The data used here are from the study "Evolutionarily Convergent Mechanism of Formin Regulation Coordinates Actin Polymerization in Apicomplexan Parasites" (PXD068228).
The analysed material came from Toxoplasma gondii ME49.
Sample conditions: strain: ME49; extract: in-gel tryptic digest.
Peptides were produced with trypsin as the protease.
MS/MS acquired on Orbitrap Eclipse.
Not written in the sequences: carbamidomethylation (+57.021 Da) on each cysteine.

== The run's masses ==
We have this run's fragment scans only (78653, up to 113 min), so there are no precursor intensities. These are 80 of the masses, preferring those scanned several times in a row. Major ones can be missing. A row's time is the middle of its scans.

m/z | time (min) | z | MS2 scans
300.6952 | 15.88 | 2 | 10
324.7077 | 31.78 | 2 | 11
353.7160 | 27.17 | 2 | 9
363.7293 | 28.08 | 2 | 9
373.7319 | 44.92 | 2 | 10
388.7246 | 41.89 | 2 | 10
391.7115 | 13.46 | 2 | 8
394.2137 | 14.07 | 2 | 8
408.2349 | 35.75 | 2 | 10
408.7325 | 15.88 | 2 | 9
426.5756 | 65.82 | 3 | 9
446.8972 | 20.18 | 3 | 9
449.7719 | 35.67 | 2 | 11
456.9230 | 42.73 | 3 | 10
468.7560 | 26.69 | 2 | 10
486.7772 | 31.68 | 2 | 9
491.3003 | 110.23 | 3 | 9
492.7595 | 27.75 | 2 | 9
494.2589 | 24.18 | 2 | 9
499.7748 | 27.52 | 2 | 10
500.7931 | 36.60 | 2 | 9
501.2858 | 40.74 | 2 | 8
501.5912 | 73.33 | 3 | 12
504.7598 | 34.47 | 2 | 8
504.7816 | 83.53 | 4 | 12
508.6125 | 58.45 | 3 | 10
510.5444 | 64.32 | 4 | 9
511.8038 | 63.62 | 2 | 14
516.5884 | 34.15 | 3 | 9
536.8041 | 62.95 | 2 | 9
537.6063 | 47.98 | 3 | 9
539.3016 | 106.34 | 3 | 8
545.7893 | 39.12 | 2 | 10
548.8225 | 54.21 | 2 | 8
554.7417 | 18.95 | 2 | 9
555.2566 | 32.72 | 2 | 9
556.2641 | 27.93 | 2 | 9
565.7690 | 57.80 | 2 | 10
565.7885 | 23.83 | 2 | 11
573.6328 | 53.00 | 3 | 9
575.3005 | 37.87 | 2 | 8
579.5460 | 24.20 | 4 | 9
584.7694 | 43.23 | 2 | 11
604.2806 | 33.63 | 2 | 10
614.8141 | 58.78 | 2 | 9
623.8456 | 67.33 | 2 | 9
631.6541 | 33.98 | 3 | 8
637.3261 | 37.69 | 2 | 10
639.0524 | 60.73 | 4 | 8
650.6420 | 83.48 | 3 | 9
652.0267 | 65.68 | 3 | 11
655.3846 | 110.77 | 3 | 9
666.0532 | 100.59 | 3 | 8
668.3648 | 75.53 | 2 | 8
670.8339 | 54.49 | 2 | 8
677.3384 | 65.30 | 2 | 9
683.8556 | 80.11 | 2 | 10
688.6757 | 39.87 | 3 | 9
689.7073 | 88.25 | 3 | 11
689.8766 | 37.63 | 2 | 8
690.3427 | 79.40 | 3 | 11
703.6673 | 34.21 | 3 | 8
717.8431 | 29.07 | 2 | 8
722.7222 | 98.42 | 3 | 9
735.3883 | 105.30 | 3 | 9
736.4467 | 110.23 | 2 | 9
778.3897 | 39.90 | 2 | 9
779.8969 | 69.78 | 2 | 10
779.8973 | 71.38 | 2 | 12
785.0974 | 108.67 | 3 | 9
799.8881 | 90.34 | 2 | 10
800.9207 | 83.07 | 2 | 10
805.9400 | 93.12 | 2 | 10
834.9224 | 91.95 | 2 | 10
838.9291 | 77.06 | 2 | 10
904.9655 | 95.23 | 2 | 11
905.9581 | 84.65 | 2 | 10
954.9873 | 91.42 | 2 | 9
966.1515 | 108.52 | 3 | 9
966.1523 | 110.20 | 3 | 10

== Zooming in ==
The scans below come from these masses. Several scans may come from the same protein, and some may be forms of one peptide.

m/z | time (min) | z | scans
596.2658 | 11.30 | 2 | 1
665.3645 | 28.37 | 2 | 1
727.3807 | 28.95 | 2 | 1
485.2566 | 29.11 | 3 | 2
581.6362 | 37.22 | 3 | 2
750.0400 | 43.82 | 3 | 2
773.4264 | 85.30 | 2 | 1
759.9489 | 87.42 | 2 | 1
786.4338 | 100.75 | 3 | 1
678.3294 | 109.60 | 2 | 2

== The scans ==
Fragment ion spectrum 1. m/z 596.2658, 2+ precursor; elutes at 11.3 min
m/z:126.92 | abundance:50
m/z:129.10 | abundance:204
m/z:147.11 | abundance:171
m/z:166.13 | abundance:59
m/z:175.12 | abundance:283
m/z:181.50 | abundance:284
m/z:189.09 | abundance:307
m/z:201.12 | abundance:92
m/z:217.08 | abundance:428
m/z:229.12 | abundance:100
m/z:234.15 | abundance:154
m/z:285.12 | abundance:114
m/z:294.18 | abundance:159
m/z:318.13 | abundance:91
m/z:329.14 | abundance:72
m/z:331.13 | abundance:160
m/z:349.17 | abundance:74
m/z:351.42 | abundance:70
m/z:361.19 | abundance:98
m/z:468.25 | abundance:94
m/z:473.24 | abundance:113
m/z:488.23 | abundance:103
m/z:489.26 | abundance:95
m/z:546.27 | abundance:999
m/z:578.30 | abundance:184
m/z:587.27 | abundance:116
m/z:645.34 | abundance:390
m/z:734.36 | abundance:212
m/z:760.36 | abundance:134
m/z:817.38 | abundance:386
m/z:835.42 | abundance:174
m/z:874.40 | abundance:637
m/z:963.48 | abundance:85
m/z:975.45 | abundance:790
Annotated peaks: 175.12 -> y1, 361.19 -> y3, 546.27 -> y6, 645.34 -> y7, 760.36 -> y8, 817.38 -> y9, 874.40 -> y10, 975.45 -> y11, 488.23 -> y11++, 217.08 -> b2, 318.13 -> b3, 189.09 -> a2, 587.27 -> p-H2O++, 331.13 -> TGGD internal
Peptide: SETGGDVGGAGER
Conf.: 0.99

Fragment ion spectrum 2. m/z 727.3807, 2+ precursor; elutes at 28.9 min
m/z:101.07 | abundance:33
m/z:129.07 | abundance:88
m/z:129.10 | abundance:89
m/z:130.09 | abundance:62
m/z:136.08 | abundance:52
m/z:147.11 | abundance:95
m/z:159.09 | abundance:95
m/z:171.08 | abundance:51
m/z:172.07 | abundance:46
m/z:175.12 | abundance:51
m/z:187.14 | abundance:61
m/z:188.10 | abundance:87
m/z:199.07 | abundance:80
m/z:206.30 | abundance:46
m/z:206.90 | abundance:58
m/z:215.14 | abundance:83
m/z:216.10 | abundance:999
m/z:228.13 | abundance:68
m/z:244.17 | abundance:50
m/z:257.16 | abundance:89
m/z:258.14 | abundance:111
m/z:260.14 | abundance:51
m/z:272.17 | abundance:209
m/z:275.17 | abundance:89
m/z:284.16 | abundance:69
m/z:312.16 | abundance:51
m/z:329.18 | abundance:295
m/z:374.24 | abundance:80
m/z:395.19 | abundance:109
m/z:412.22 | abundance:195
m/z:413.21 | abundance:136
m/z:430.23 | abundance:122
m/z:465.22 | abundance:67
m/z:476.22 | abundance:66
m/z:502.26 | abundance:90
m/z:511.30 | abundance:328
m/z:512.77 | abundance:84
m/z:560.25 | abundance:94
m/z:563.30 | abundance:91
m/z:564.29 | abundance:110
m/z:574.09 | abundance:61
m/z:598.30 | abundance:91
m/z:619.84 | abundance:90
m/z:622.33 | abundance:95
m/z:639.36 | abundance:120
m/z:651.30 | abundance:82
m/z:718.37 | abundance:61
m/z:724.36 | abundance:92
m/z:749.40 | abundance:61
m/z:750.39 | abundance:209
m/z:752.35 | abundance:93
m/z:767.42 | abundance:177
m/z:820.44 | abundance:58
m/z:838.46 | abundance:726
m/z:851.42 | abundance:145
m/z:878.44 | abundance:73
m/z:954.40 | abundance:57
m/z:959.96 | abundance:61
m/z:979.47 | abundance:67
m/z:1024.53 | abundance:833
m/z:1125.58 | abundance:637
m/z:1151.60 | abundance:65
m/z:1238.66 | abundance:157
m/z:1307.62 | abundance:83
Annotated peaks: 147.11 -> y1, 275.17 -> y2, 374.24 -> y3, 511.30 -> y4, 639.36 -> y5, 767.42 -> y6, 838.46 -> y7, 1024.53 -> y8, 512.77 -> y8++, 1125.58 -> y9, 563.30 -> y9++, 1238.66 -> y10, 619.84 -> y10++, 216.10 -> b2, 329.18 -> b3, 430.23 -> b4, 129.10 -> y1-H2O, 130.09 -> y1-NH3, 257.16 -> y2-H2O, 258.14 -> y2-NH3, 622.33 -> y5-NH3, 750.39 -> y6-NH3, 199.07 -> b2-NH3, 312.16 -> b3-NH3, 412.22 -> b4-H2O, 413.21 -> b4-NH3, 598.30 -> b5-H2O, 188.10 -> a2, 187.14 -> LT-CO internal, 215.14 -> LT internal, 465.22 -> AQQH internal, 101.07 -> immonium Q, 159.09 -> immonium W
Peptide: TNLTWAQQHVQK
Conf.: 0.99

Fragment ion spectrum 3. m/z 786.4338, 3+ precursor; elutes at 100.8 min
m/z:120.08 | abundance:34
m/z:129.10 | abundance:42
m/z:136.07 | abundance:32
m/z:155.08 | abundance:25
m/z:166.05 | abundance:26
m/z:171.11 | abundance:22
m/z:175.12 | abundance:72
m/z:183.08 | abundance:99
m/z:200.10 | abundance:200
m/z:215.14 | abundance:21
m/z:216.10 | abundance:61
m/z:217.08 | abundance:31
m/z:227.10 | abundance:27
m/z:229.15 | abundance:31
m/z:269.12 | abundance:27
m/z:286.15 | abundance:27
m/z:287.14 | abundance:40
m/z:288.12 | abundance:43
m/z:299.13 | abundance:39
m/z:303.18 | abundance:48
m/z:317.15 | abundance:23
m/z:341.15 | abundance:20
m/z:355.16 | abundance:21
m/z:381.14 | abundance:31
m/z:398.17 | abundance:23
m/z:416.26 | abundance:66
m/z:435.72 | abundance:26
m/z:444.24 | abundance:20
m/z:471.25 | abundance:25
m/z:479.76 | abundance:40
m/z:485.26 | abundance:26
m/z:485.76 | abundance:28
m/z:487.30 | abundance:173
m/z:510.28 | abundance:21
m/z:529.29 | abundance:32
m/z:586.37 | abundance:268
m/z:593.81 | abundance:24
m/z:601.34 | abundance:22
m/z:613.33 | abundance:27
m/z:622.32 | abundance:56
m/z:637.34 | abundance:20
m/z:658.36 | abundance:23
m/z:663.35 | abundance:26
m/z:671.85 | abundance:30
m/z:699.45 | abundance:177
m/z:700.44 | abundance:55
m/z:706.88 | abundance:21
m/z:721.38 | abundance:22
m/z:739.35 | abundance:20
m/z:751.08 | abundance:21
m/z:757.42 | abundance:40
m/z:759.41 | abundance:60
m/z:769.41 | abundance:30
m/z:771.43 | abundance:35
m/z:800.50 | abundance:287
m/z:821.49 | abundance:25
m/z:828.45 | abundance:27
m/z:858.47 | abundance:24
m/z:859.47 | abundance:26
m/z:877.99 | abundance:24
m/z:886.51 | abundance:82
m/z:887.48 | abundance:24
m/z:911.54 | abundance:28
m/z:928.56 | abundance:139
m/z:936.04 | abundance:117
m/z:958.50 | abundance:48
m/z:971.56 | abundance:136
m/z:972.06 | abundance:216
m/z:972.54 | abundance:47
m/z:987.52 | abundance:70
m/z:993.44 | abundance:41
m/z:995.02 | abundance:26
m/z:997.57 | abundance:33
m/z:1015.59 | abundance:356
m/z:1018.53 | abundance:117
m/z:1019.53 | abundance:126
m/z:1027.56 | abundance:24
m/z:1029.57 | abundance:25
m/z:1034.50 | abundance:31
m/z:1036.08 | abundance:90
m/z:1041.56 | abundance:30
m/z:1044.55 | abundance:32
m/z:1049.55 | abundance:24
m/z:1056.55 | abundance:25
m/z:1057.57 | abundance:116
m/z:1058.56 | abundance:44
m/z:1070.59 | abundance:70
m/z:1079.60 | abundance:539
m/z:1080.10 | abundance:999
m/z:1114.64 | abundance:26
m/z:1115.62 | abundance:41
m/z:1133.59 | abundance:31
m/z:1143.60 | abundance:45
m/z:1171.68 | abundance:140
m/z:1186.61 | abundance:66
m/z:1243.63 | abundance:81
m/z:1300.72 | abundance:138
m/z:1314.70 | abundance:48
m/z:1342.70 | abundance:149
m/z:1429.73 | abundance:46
Annotated peaks: 175.12 -> y1, 303.18 -> y2, 416.26 -> y3, 487.30 -> y4, 586.37 -> y5, 699.45 -> y6, 800.50 -> y7, 928.56 -> y8, 1015.59 -> y9, 1171.68 -> y11, 1300.72 -> y12, 886.51 -> y16++, 936.04 -> y17++, 971.56 -> y18++, 1036.08 -> y19++, 1079.60 -> y20++, 200.10 -> b2, 287.14 -> b3, 444.24 -> b8++, 958.50 -> b9, 479.76 -> b9++, 1057.57 -> b10, 529.29 -> b10++, 1186.61 -> b11, 593.81 -> b11++, 1243.63 -> b12, 622.32 -> b12++, 1342.70 -> b13, 671.85 -> b13++, 1429.73 -> b14, 911.54 -> y8-NH3, 997.57 -> y9-H2O, 877.99 -> y16-NH3++, 1027.56 -> y19-NH3++, 1070.59 -> y20-H2O++, 183.08 -> b2-NH3, 269.12 -> b3-H2O, 398.17 -> b4-H2O, 435.72 -> b8-NH3++, 1029.57 -> a10, 1314.70 -> a13, 171.11 -> AV internal, 215.14 -> TL internal, 216.10 -> QS internal, 217.08 -> SE internal, 288.12 -> SEA internal, 299.13 -> SQT-H2O internal, 317.15 -> SQT internal, 972.06 -> y18++ M+1, 1080.10 -> y20++ M+1
Peptide: AQSEAVMK[Trimethyl]AVEGVSQTLVALQR
Conf.: 0.85

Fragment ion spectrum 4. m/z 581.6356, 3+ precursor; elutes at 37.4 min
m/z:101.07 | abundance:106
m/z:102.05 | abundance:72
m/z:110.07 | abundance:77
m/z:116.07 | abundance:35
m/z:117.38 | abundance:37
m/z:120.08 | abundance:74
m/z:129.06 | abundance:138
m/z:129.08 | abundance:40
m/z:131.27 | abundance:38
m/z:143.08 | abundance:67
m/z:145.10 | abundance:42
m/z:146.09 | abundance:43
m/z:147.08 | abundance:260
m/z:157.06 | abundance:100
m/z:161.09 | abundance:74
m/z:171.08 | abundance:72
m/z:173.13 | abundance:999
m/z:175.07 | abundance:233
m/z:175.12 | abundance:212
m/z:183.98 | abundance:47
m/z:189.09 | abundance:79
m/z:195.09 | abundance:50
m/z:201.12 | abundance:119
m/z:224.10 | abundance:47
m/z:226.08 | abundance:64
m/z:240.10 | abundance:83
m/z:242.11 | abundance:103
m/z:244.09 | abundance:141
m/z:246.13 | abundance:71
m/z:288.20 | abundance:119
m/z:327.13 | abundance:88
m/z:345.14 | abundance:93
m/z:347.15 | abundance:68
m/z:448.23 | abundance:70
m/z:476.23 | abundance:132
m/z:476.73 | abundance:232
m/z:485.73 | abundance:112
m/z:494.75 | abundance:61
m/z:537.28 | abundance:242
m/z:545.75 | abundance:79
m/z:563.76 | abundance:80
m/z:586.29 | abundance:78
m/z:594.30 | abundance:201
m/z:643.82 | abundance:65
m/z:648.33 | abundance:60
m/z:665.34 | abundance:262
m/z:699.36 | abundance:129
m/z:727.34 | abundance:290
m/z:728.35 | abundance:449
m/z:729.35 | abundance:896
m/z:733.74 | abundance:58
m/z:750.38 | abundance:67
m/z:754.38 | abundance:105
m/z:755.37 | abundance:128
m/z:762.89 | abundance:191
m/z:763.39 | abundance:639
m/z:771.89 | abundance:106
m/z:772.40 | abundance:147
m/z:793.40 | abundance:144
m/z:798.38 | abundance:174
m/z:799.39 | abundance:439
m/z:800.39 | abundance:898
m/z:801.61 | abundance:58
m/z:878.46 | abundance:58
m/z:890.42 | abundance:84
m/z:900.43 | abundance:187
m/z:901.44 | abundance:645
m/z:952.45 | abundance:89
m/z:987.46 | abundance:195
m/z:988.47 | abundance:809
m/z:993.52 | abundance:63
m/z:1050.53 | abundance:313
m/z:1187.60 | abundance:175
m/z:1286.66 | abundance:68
Annotated peaks: 175.12 -> y1, 537.28 -> y4, 665.34 -> y5, 793.40 -> y6, 993.52 -> y8, 1050.53 -> y9, 1187.60 -> y10, 594.30 -> y10++, 1286.66 -> y11, 771.89 -> y13++, 201.12 -> b2, 762.89 -> y13-H2O++, 173.13 -> a2, 101.07 -> immonium Q, 110.07 -> immonium H, 120.08 -> immonium F
Peptide: SIQQVHGSLQQSFQR
Conf.: 0.99

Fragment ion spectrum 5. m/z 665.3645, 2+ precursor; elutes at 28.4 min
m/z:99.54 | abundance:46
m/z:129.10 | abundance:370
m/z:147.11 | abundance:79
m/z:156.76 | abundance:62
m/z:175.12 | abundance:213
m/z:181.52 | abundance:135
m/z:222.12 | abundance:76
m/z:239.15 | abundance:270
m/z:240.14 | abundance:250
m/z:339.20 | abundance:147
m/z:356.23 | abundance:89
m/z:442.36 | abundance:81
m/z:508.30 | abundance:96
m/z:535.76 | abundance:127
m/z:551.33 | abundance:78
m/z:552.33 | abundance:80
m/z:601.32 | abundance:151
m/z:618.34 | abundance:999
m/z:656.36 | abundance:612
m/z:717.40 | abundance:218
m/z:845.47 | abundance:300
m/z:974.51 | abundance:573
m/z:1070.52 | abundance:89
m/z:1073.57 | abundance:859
Annotated peaks: 175.12 -> y1, 618.34 -> y5, 717.40 -> y6, 845.47 -> y7, 974.51 -> y8, 1073.57 -> y9, 356.23 -> b3, 239.15 -> b2-H2O, 240.14 -> b2-NH3, 339.20 -> b3-NH3, 656.36 -> p-H2O++
Peptide: QKVEQVPQAFR
Conf.: 0.90

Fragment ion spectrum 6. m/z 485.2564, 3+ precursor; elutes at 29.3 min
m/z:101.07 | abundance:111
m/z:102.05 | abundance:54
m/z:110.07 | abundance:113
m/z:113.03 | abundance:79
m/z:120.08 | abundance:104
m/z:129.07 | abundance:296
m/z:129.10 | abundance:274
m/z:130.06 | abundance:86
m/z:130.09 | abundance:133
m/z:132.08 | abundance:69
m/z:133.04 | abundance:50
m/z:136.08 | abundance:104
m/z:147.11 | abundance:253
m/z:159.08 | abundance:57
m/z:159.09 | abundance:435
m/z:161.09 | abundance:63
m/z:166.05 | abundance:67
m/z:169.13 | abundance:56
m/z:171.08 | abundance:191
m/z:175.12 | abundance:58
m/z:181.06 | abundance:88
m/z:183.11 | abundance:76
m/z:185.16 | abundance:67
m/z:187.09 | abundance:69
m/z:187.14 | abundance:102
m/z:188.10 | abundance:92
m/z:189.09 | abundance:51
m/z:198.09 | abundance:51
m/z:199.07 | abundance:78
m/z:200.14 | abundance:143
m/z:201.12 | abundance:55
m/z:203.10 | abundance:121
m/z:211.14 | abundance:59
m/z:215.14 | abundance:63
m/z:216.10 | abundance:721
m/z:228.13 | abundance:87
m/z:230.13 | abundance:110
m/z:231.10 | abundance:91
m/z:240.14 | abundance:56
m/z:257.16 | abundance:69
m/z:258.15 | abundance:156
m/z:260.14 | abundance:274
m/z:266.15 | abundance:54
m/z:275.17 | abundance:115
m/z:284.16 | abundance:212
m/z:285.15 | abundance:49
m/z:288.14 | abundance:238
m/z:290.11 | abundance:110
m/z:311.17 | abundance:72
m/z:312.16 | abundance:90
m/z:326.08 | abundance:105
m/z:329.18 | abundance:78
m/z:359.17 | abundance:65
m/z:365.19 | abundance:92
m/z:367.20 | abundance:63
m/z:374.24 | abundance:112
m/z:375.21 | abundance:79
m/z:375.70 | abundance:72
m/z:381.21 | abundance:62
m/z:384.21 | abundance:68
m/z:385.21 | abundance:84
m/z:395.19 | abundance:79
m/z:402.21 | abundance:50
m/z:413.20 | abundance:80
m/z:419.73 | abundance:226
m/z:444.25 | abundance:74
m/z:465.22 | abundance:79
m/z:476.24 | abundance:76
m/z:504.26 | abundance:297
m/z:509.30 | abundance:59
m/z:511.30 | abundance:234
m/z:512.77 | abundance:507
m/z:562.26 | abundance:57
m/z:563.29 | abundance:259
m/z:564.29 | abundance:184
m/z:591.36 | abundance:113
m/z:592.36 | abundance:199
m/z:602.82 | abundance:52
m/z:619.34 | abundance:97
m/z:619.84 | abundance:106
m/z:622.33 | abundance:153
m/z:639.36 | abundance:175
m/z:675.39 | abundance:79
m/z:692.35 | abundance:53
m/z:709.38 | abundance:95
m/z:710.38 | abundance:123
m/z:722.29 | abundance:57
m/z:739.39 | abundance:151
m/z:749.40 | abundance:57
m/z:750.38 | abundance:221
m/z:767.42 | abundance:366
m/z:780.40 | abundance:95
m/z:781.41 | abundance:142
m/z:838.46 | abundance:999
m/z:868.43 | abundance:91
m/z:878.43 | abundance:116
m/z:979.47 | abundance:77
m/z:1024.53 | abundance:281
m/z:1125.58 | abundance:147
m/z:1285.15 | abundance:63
The same neutral mass as scan 2, at another charge and at about the same time. The peaks in common include that scan's y5, y6, y7, y8, y8++, y9, y9++ and y10++.
Annotated peaks: 147.11 -> y1, 275.17 -> y2, 374.24 -> y3, 511.30 -> y4, 639.36 -> y5, 767.42 -> y6, 384.21 -> y6++, 838.46 -> y7, 419.73 -> y7++, 1024.53 -> y8, 512.77 -> y8++, 1125.58 -> y9, 563.29 -> y9++, 619.84 -> y10++, 216.10 -> b2, 329.18 -> b3, 129.10 -> y1-H2O, 130.09 -> y1-NH3, 257.16 -> y2-H2O, 258.15 -> y2-NH3, 622.33 -> y5-NH3, 750.38 -> y6-NH3, 375.70 -> y6-NH3++, 504.26 -> y8-NH3++, 198.09 -> b2-H2O, 199.07 -> b2-NH3, 311.17 -> b3-H2O, 312.16 -> b3-NH3, 413.20 -> b4-NH3, 188.10 -> a2, 187.14 -> LT-CO internal, 200.14 -> NL-CO internal, 215.14 -> LT internal, 228.13 -> NL internal, 260.14 -> TW-CO internal, 288.14 -> TW internal, 359.17 -> TWA internal, 365.19 -> QHV internal, 465.22 -> AQQH internal, 101.07 -> immonium Q, 110.07 -> immonium H, 159.09 -> immonium W
Peptide: TNLTWAQQHVQK
Conf.: 0.99

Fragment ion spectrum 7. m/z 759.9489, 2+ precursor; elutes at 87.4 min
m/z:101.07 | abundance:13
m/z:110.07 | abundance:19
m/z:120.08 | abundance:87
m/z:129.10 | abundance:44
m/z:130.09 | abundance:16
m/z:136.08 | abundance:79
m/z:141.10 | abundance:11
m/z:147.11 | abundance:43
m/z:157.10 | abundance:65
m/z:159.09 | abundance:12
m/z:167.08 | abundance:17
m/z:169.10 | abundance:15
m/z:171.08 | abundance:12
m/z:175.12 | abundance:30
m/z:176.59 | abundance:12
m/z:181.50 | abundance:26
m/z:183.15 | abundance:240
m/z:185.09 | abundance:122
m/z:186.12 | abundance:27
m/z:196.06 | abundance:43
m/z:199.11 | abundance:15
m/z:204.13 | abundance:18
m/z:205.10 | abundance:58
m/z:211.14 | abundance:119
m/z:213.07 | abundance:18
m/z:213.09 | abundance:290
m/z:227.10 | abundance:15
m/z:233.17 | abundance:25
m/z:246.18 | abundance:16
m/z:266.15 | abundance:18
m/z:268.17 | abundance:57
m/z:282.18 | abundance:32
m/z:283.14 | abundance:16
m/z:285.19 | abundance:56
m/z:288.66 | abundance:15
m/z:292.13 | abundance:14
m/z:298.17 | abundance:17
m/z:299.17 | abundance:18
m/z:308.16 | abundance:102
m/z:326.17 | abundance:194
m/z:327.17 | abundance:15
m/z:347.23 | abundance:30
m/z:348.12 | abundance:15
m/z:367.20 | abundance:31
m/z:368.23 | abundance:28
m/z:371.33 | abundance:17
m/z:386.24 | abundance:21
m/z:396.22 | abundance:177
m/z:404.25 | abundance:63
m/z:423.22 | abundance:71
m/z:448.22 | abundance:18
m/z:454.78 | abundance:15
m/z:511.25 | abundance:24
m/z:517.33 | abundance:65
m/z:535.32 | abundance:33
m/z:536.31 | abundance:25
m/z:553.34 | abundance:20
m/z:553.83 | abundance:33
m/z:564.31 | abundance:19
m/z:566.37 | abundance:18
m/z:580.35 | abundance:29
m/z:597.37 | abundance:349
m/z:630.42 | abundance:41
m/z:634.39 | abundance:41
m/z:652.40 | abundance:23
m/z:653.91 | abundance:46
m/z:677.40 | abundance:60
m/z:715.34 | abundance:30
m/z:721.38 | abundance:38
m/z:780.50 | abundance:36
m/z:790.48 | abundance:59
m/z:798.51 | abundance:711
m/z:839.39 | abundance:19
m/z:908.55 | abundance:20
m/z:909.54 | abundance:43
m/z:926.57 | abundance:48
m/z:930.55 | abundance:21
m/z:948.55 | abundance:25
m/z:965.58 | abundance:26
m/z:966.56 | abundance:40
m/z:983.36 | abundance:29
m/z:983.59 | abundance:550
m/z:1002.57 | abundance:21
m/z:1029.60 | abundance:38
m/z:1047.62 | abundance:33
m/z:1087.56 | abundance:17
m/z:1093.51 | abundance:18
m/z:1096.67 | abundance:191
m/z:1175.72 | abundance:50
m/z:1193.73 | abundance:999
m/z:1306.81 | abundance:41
Annotated peaks: 147.11 -> y1, 246.18 -> y2, 347.23 -> y3, 404.25 -> y4, 517.33 -> y5, 630.42 -> y6, 798.51 -> y8, 926.57 -> y9, 983.59 -> y10, 1096.67 -> y11, 1193.73 -> y12, 597.37 -> y12++, 1306.81 -> y13, 653.91 -> y13++, 213.09 -> b2, 326.17 -> b3, 423.22 -> b4, 536.31 -> b5, 1002.57 -> b10, 129.10 -> y1-H2O, 130.09 -> y1-NH3, 386.24 -> y4-H2O, 780.50 -> y8-H2O, 908.55 -> y9-H2O, 909.54 -> y9-NH3, 454.78 -> y9-H2O++, 965.58 -> y10-H2O, 966.56 -> y10-NH3, 1175.72 -> y12-H2O, 308.16 -> b3-H2O, 185.09 -> a2, 298.17 -> a3, 141.10 -> PA-CO internal, 169.10 -> PA internal, 183.15 -> PL-CO internal, 211.14 -> PL internal, 268.17 -> PIG internal, 282.18 -> PAL internal, 283.14 -> GQP internal, 299.17 -> IGQ internal, 396.22 -> PIGQ internal, 553.34 -> PALLGT internal, 564.31 -> PIGQPA internal, 101.07 -> immonium Q
Peptide: DPLPIGQPALLGTVK
Conf.: 0.99

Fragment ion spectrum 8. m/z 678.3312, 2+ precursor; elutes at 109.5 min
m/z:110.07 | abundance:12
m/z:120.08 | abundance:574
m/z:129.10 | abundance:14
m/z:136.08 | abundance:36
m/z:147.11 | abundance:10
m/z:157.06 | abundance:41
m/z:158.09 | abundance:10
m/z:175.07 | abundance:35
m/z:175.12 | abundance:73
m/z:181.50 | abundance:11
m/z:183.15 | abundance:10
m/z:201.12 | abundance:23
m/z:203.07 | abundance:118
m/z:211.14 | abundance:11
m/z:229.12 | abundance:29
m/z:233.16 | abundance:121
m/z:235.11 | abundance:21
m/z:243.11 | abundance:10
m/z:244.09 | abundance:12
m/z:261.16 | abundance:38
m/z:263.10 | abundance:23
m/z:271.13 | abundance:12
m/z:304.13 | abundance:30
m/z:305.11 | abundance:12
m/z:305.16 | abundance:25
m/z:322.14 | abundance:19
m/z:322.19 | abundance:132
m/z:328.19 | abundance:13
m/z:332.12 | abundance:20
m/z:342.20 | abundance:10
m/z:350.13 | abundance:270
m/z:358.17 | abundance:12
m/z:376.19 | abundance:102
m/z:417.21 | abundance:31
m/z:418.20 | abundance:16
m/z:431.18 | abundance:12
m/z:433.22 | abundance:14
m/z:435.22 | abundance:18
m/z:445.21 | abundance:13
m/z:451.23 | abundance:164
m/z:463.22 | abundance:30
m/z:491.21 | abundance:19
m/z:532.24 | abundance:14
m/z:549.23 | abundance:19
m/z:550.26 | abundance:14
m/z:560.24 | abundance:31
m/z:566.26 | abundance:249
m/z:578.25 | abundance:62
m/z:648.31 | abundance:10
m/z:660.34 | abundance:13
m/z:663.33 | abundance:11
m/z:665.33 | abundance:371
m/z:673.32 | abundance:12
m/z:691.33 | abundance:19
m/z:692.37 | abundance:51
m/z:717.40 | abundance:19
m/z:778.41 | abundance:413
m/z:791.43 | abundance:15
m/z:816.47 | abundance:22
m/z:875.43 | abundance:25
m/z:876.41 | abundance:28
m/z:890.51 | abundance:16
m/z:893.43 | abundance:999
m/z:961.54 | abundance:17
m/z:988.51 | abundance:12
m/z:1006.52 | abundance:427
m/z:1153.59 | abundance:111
Annotated peaks: 175.12 -> y1, 322.19 -> y2, 451.23 -> y3, 566.26 -> y4, 665.33 -> y5, 778.41 -> y6, 893.43 -> y7, 1006.52 -> y8, 1153.59 -> y9, 203.07 -> b2, 350.13 -> b3, 463.22 -> b4, 578.25 -> b5, 691.33 -> b6, 158.09 -> y1-NH3, 305.16 -> y2-NH3, 433.22 -> y3-H2O, 549.23 -> y4-NH3, 875.43 -> y7-H2O, 876.41 -> y7-NH3, 988.51 -> y8-H2O, 332.12 -> b3-H2O, 445.21 -> b4-H2O, 560.24 -> b5-H2O, 673.32 -> b6-H2O, 175.07 -> a2, 322.14 -> a3, 435.22 -> a4, 663.33 -> a6, 201.12 -> LD-CO internal, 229.12 -> LD internal, 233.16 -> FL-CO internal, 235.11 -> DF-CO internal, 261.16 -> FL internal, 263.10 -> DF internal, 328.19 -> DLV internal, 342.20 -> LDL internal, 376.19 -> DFL internal, 491.21 -> DFLD internal, 120.08 -> immonium F
Peptide: SDFLDLVDEFR
Conf.: 0.99

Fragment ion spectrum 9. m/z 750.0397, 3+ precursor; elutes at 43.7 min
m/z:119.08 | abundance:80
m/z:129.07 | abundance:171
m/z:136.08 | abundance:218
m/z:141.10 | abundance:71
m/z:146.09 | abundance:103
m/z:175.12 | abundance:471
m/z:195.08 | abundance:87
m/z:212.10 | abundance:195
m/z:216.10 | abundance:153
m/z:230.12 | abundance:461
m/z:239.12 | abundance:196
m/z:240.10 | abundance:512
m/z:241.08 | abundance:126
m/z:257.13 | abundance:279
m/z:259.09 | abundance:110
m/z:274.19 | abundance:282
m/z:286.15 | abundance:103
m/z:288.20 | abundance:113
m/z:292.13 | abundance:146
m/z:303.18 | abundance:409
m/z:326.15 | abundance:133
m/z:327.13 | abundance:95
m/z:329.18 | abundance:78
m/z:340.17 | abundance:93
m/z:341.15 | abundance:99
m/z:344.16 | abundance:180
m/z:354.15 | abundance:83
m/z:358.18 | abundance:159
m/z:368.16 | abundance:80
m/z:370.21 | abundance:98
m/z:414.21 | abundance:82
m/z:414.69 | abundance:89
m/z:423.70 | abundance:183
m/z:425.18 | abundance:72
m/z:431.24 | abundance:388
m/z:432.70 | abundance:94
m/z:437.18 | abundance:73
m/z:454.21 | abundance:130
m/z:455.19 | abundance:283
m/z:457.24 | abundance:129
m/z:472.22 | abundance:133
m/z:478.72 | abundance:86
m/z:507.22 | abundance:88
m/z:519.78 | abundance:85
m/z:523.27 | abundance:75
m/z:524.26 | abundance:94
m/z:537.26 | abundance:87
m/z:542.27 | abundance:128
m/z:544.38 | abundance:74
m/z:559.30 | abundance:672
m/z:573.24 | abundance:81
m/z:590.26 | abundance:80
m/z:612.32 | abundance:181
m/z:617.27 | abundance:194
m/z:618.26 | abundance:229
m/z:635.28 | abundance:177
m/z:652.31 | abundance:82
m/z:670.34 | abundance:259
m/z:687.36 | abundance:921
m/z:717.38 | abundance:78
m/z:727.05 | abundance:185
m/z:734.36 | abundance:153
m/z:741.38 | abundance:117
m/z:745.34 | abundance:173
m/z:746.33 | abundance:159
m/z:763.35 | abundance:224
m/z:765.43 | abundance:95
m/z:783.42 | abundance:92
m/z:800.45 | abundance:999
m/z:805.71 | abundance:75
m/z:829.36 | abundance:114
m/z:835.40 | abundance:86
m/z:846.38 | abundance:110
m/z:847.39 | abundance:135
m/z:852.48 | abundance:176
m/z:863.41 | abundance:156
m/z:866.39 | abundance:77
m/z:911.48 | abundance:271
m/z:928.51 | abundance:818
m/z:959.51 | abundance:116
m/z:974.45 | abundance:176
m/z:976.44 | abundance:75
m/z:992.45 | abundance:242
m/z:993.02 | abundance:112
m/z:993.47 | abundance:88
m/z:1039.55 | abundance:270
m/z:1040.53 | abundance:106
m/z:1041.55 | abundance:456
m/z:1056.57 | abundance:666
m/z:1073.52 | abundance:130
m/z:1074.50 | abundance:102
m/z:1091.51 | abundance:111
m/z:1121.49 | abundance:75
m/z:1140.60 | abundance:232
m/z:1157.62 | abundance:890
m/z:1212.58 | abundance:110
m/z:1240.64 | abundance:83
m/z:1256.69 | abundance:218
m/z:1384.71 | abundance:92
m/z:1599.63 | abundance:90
Annotated peaks: 175.12 -> y1, 303.18 -> y2, 431.24 -> y3, 559.30 -> y4, 687.36 -> y5, 800.45 -> y6, 928.51 -> y7, 1056.57 -> y8, 1157.62 -> y9, 1256.69 -> y10, 257.13 -> b2, 344.16 -> b3, 472.22 -> b4, 635.28 -> b5, 763.35 -> b6, 992.45 -> b8, 1091.51 -> b9, 286.15 -> y2-NH3, 414.21 -> y3-NH3, 542.27 -> y4-NH3, 670.34 -> y5-NH3, 783.42 -> y6-NH3, 911.48 -> y7-NH3, 1039.55 -> y8-NH3, 1140.60 -> y9-NH3, 239.12 -> b2-H2O, 240.10 -> b2-NH3, 326.15 -> b3-H2O, 327.13 -> b3-NH3, 454.21 -> b4-H2O, 455.19 -> b4-NH3, 617.27 -> b5-H2O, 618.26 -> b5-NH3, 745.34 -> b6-H2O, 746.33 -> b6-NH3, 846.38 -> b7-H2O, 974.45 -> b8-H2O, 1073.52 -> b9-H2O, 1074.50 -> b9-NH3, 212.10 -> QT-H2O internal, 216.10 -> QS internal, 230.12 -> QT internal, 292.13 -> QY internal, 340.17 -> QTQ-H2O internal, 358.18 -> QTQ internal, 370.21 -> QQL internal, 457.24 -> QTQV internal, 136.08 -> immonium Y
Peptide: QQSQYQTQVTQQLQQQQR
Conf.: 0.99

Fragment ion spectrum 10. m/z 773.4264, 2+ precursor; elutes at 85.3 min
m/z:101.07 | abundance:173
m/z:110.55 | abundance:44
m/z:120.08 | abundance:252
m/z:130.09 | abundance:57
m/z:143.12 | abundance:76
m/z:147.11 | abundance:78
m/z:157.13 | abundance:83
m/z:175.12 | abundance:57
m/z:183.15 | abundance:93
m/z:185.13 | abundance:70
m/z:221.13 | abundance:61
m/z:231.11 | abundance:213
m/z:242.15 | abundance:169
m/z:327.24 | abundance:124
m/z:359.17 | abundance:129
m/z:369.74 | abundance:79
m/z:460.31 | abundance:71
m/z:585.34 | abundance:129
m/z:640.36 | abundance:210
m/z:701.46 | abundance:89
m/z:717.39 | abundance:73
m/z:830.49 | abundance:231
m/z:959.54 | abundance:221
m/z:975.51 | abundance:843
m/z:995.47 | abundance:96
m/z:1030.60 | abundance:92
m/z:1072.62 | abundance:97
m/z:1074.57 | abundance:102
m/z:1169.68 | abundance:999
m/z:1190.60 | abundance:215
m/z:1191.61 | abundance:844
Annotated peaks: 147.11 -> y1, 460.31 -> y4, 701.46 -> y7, 830.49 -> y8, 959.54 -> y9, 1072.62 -> y10, 1169.68 -> y11, 585.34 -> y11++, 130.09 -> y1-NH3, 640.36 -> y12-H2O++, 231.11 -> b2-H2O, 359.17 -> b3-H2O, 221.13 -> a2, 157.13 -> LA-CO internal, 185.13 -> LA internal, 242.15 -> GLA internal, 101.07 -> immonium Q, 120.08 -> immonium F
Peptide: FTQPIEEGLALSLK
Conf.: 0.90

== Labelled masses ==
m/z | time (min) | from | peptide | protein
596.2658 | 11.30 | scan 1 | SETGGDVGGAGER | Uncharacterized protein (S8FZD4)
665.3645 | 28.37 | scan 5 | QKVEQVPQAFR | Uncharacterized protein (S8FZD4)
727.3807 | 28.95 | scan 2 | TNLTWAQQHVQK | Uncharacterized protein (S8FZD4)
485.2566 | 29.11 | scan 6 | TNLTWAQQHVQK | Uncharacterized protein (S8FZD4)
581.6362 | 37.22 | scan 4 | SIQQVHGSLQQSFQR | Uncharacterized protein (S8FZD4)
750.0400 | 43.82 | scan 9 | QQSQYQTQVTQQLQQQQR | Uncharacterized protein (S8FZD4)
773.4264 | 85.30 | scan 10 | FTQPIEEGLALSLK | Uncharacterized protein (S8FZD4)
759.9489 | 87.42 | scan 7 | DPLPIGQPALLGTVK | Uncharacterized protein (S8FZD4)
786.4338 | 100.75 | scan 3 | AQSEAVMK[Trimethyl]AVEGVSQTLVALQR | Uncharacterized protein (S8FZD4)
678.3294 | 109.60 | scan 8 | SDFLDLVDEFR | Uncharacterized protein (S8FZD4)

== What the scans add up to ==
- Scans 1, 2, 3, 4, 5, 6, 7, 8, 9 and 10: 9 peptides of Uncharacterized protein (TGME49_219710, S8FZD4). These scans cover residues 1524-1538, 1576-1615, 1622-1632, 1702-1714, 1780-1794, 1836-1858 and 1865-1878 of its 1893 residues.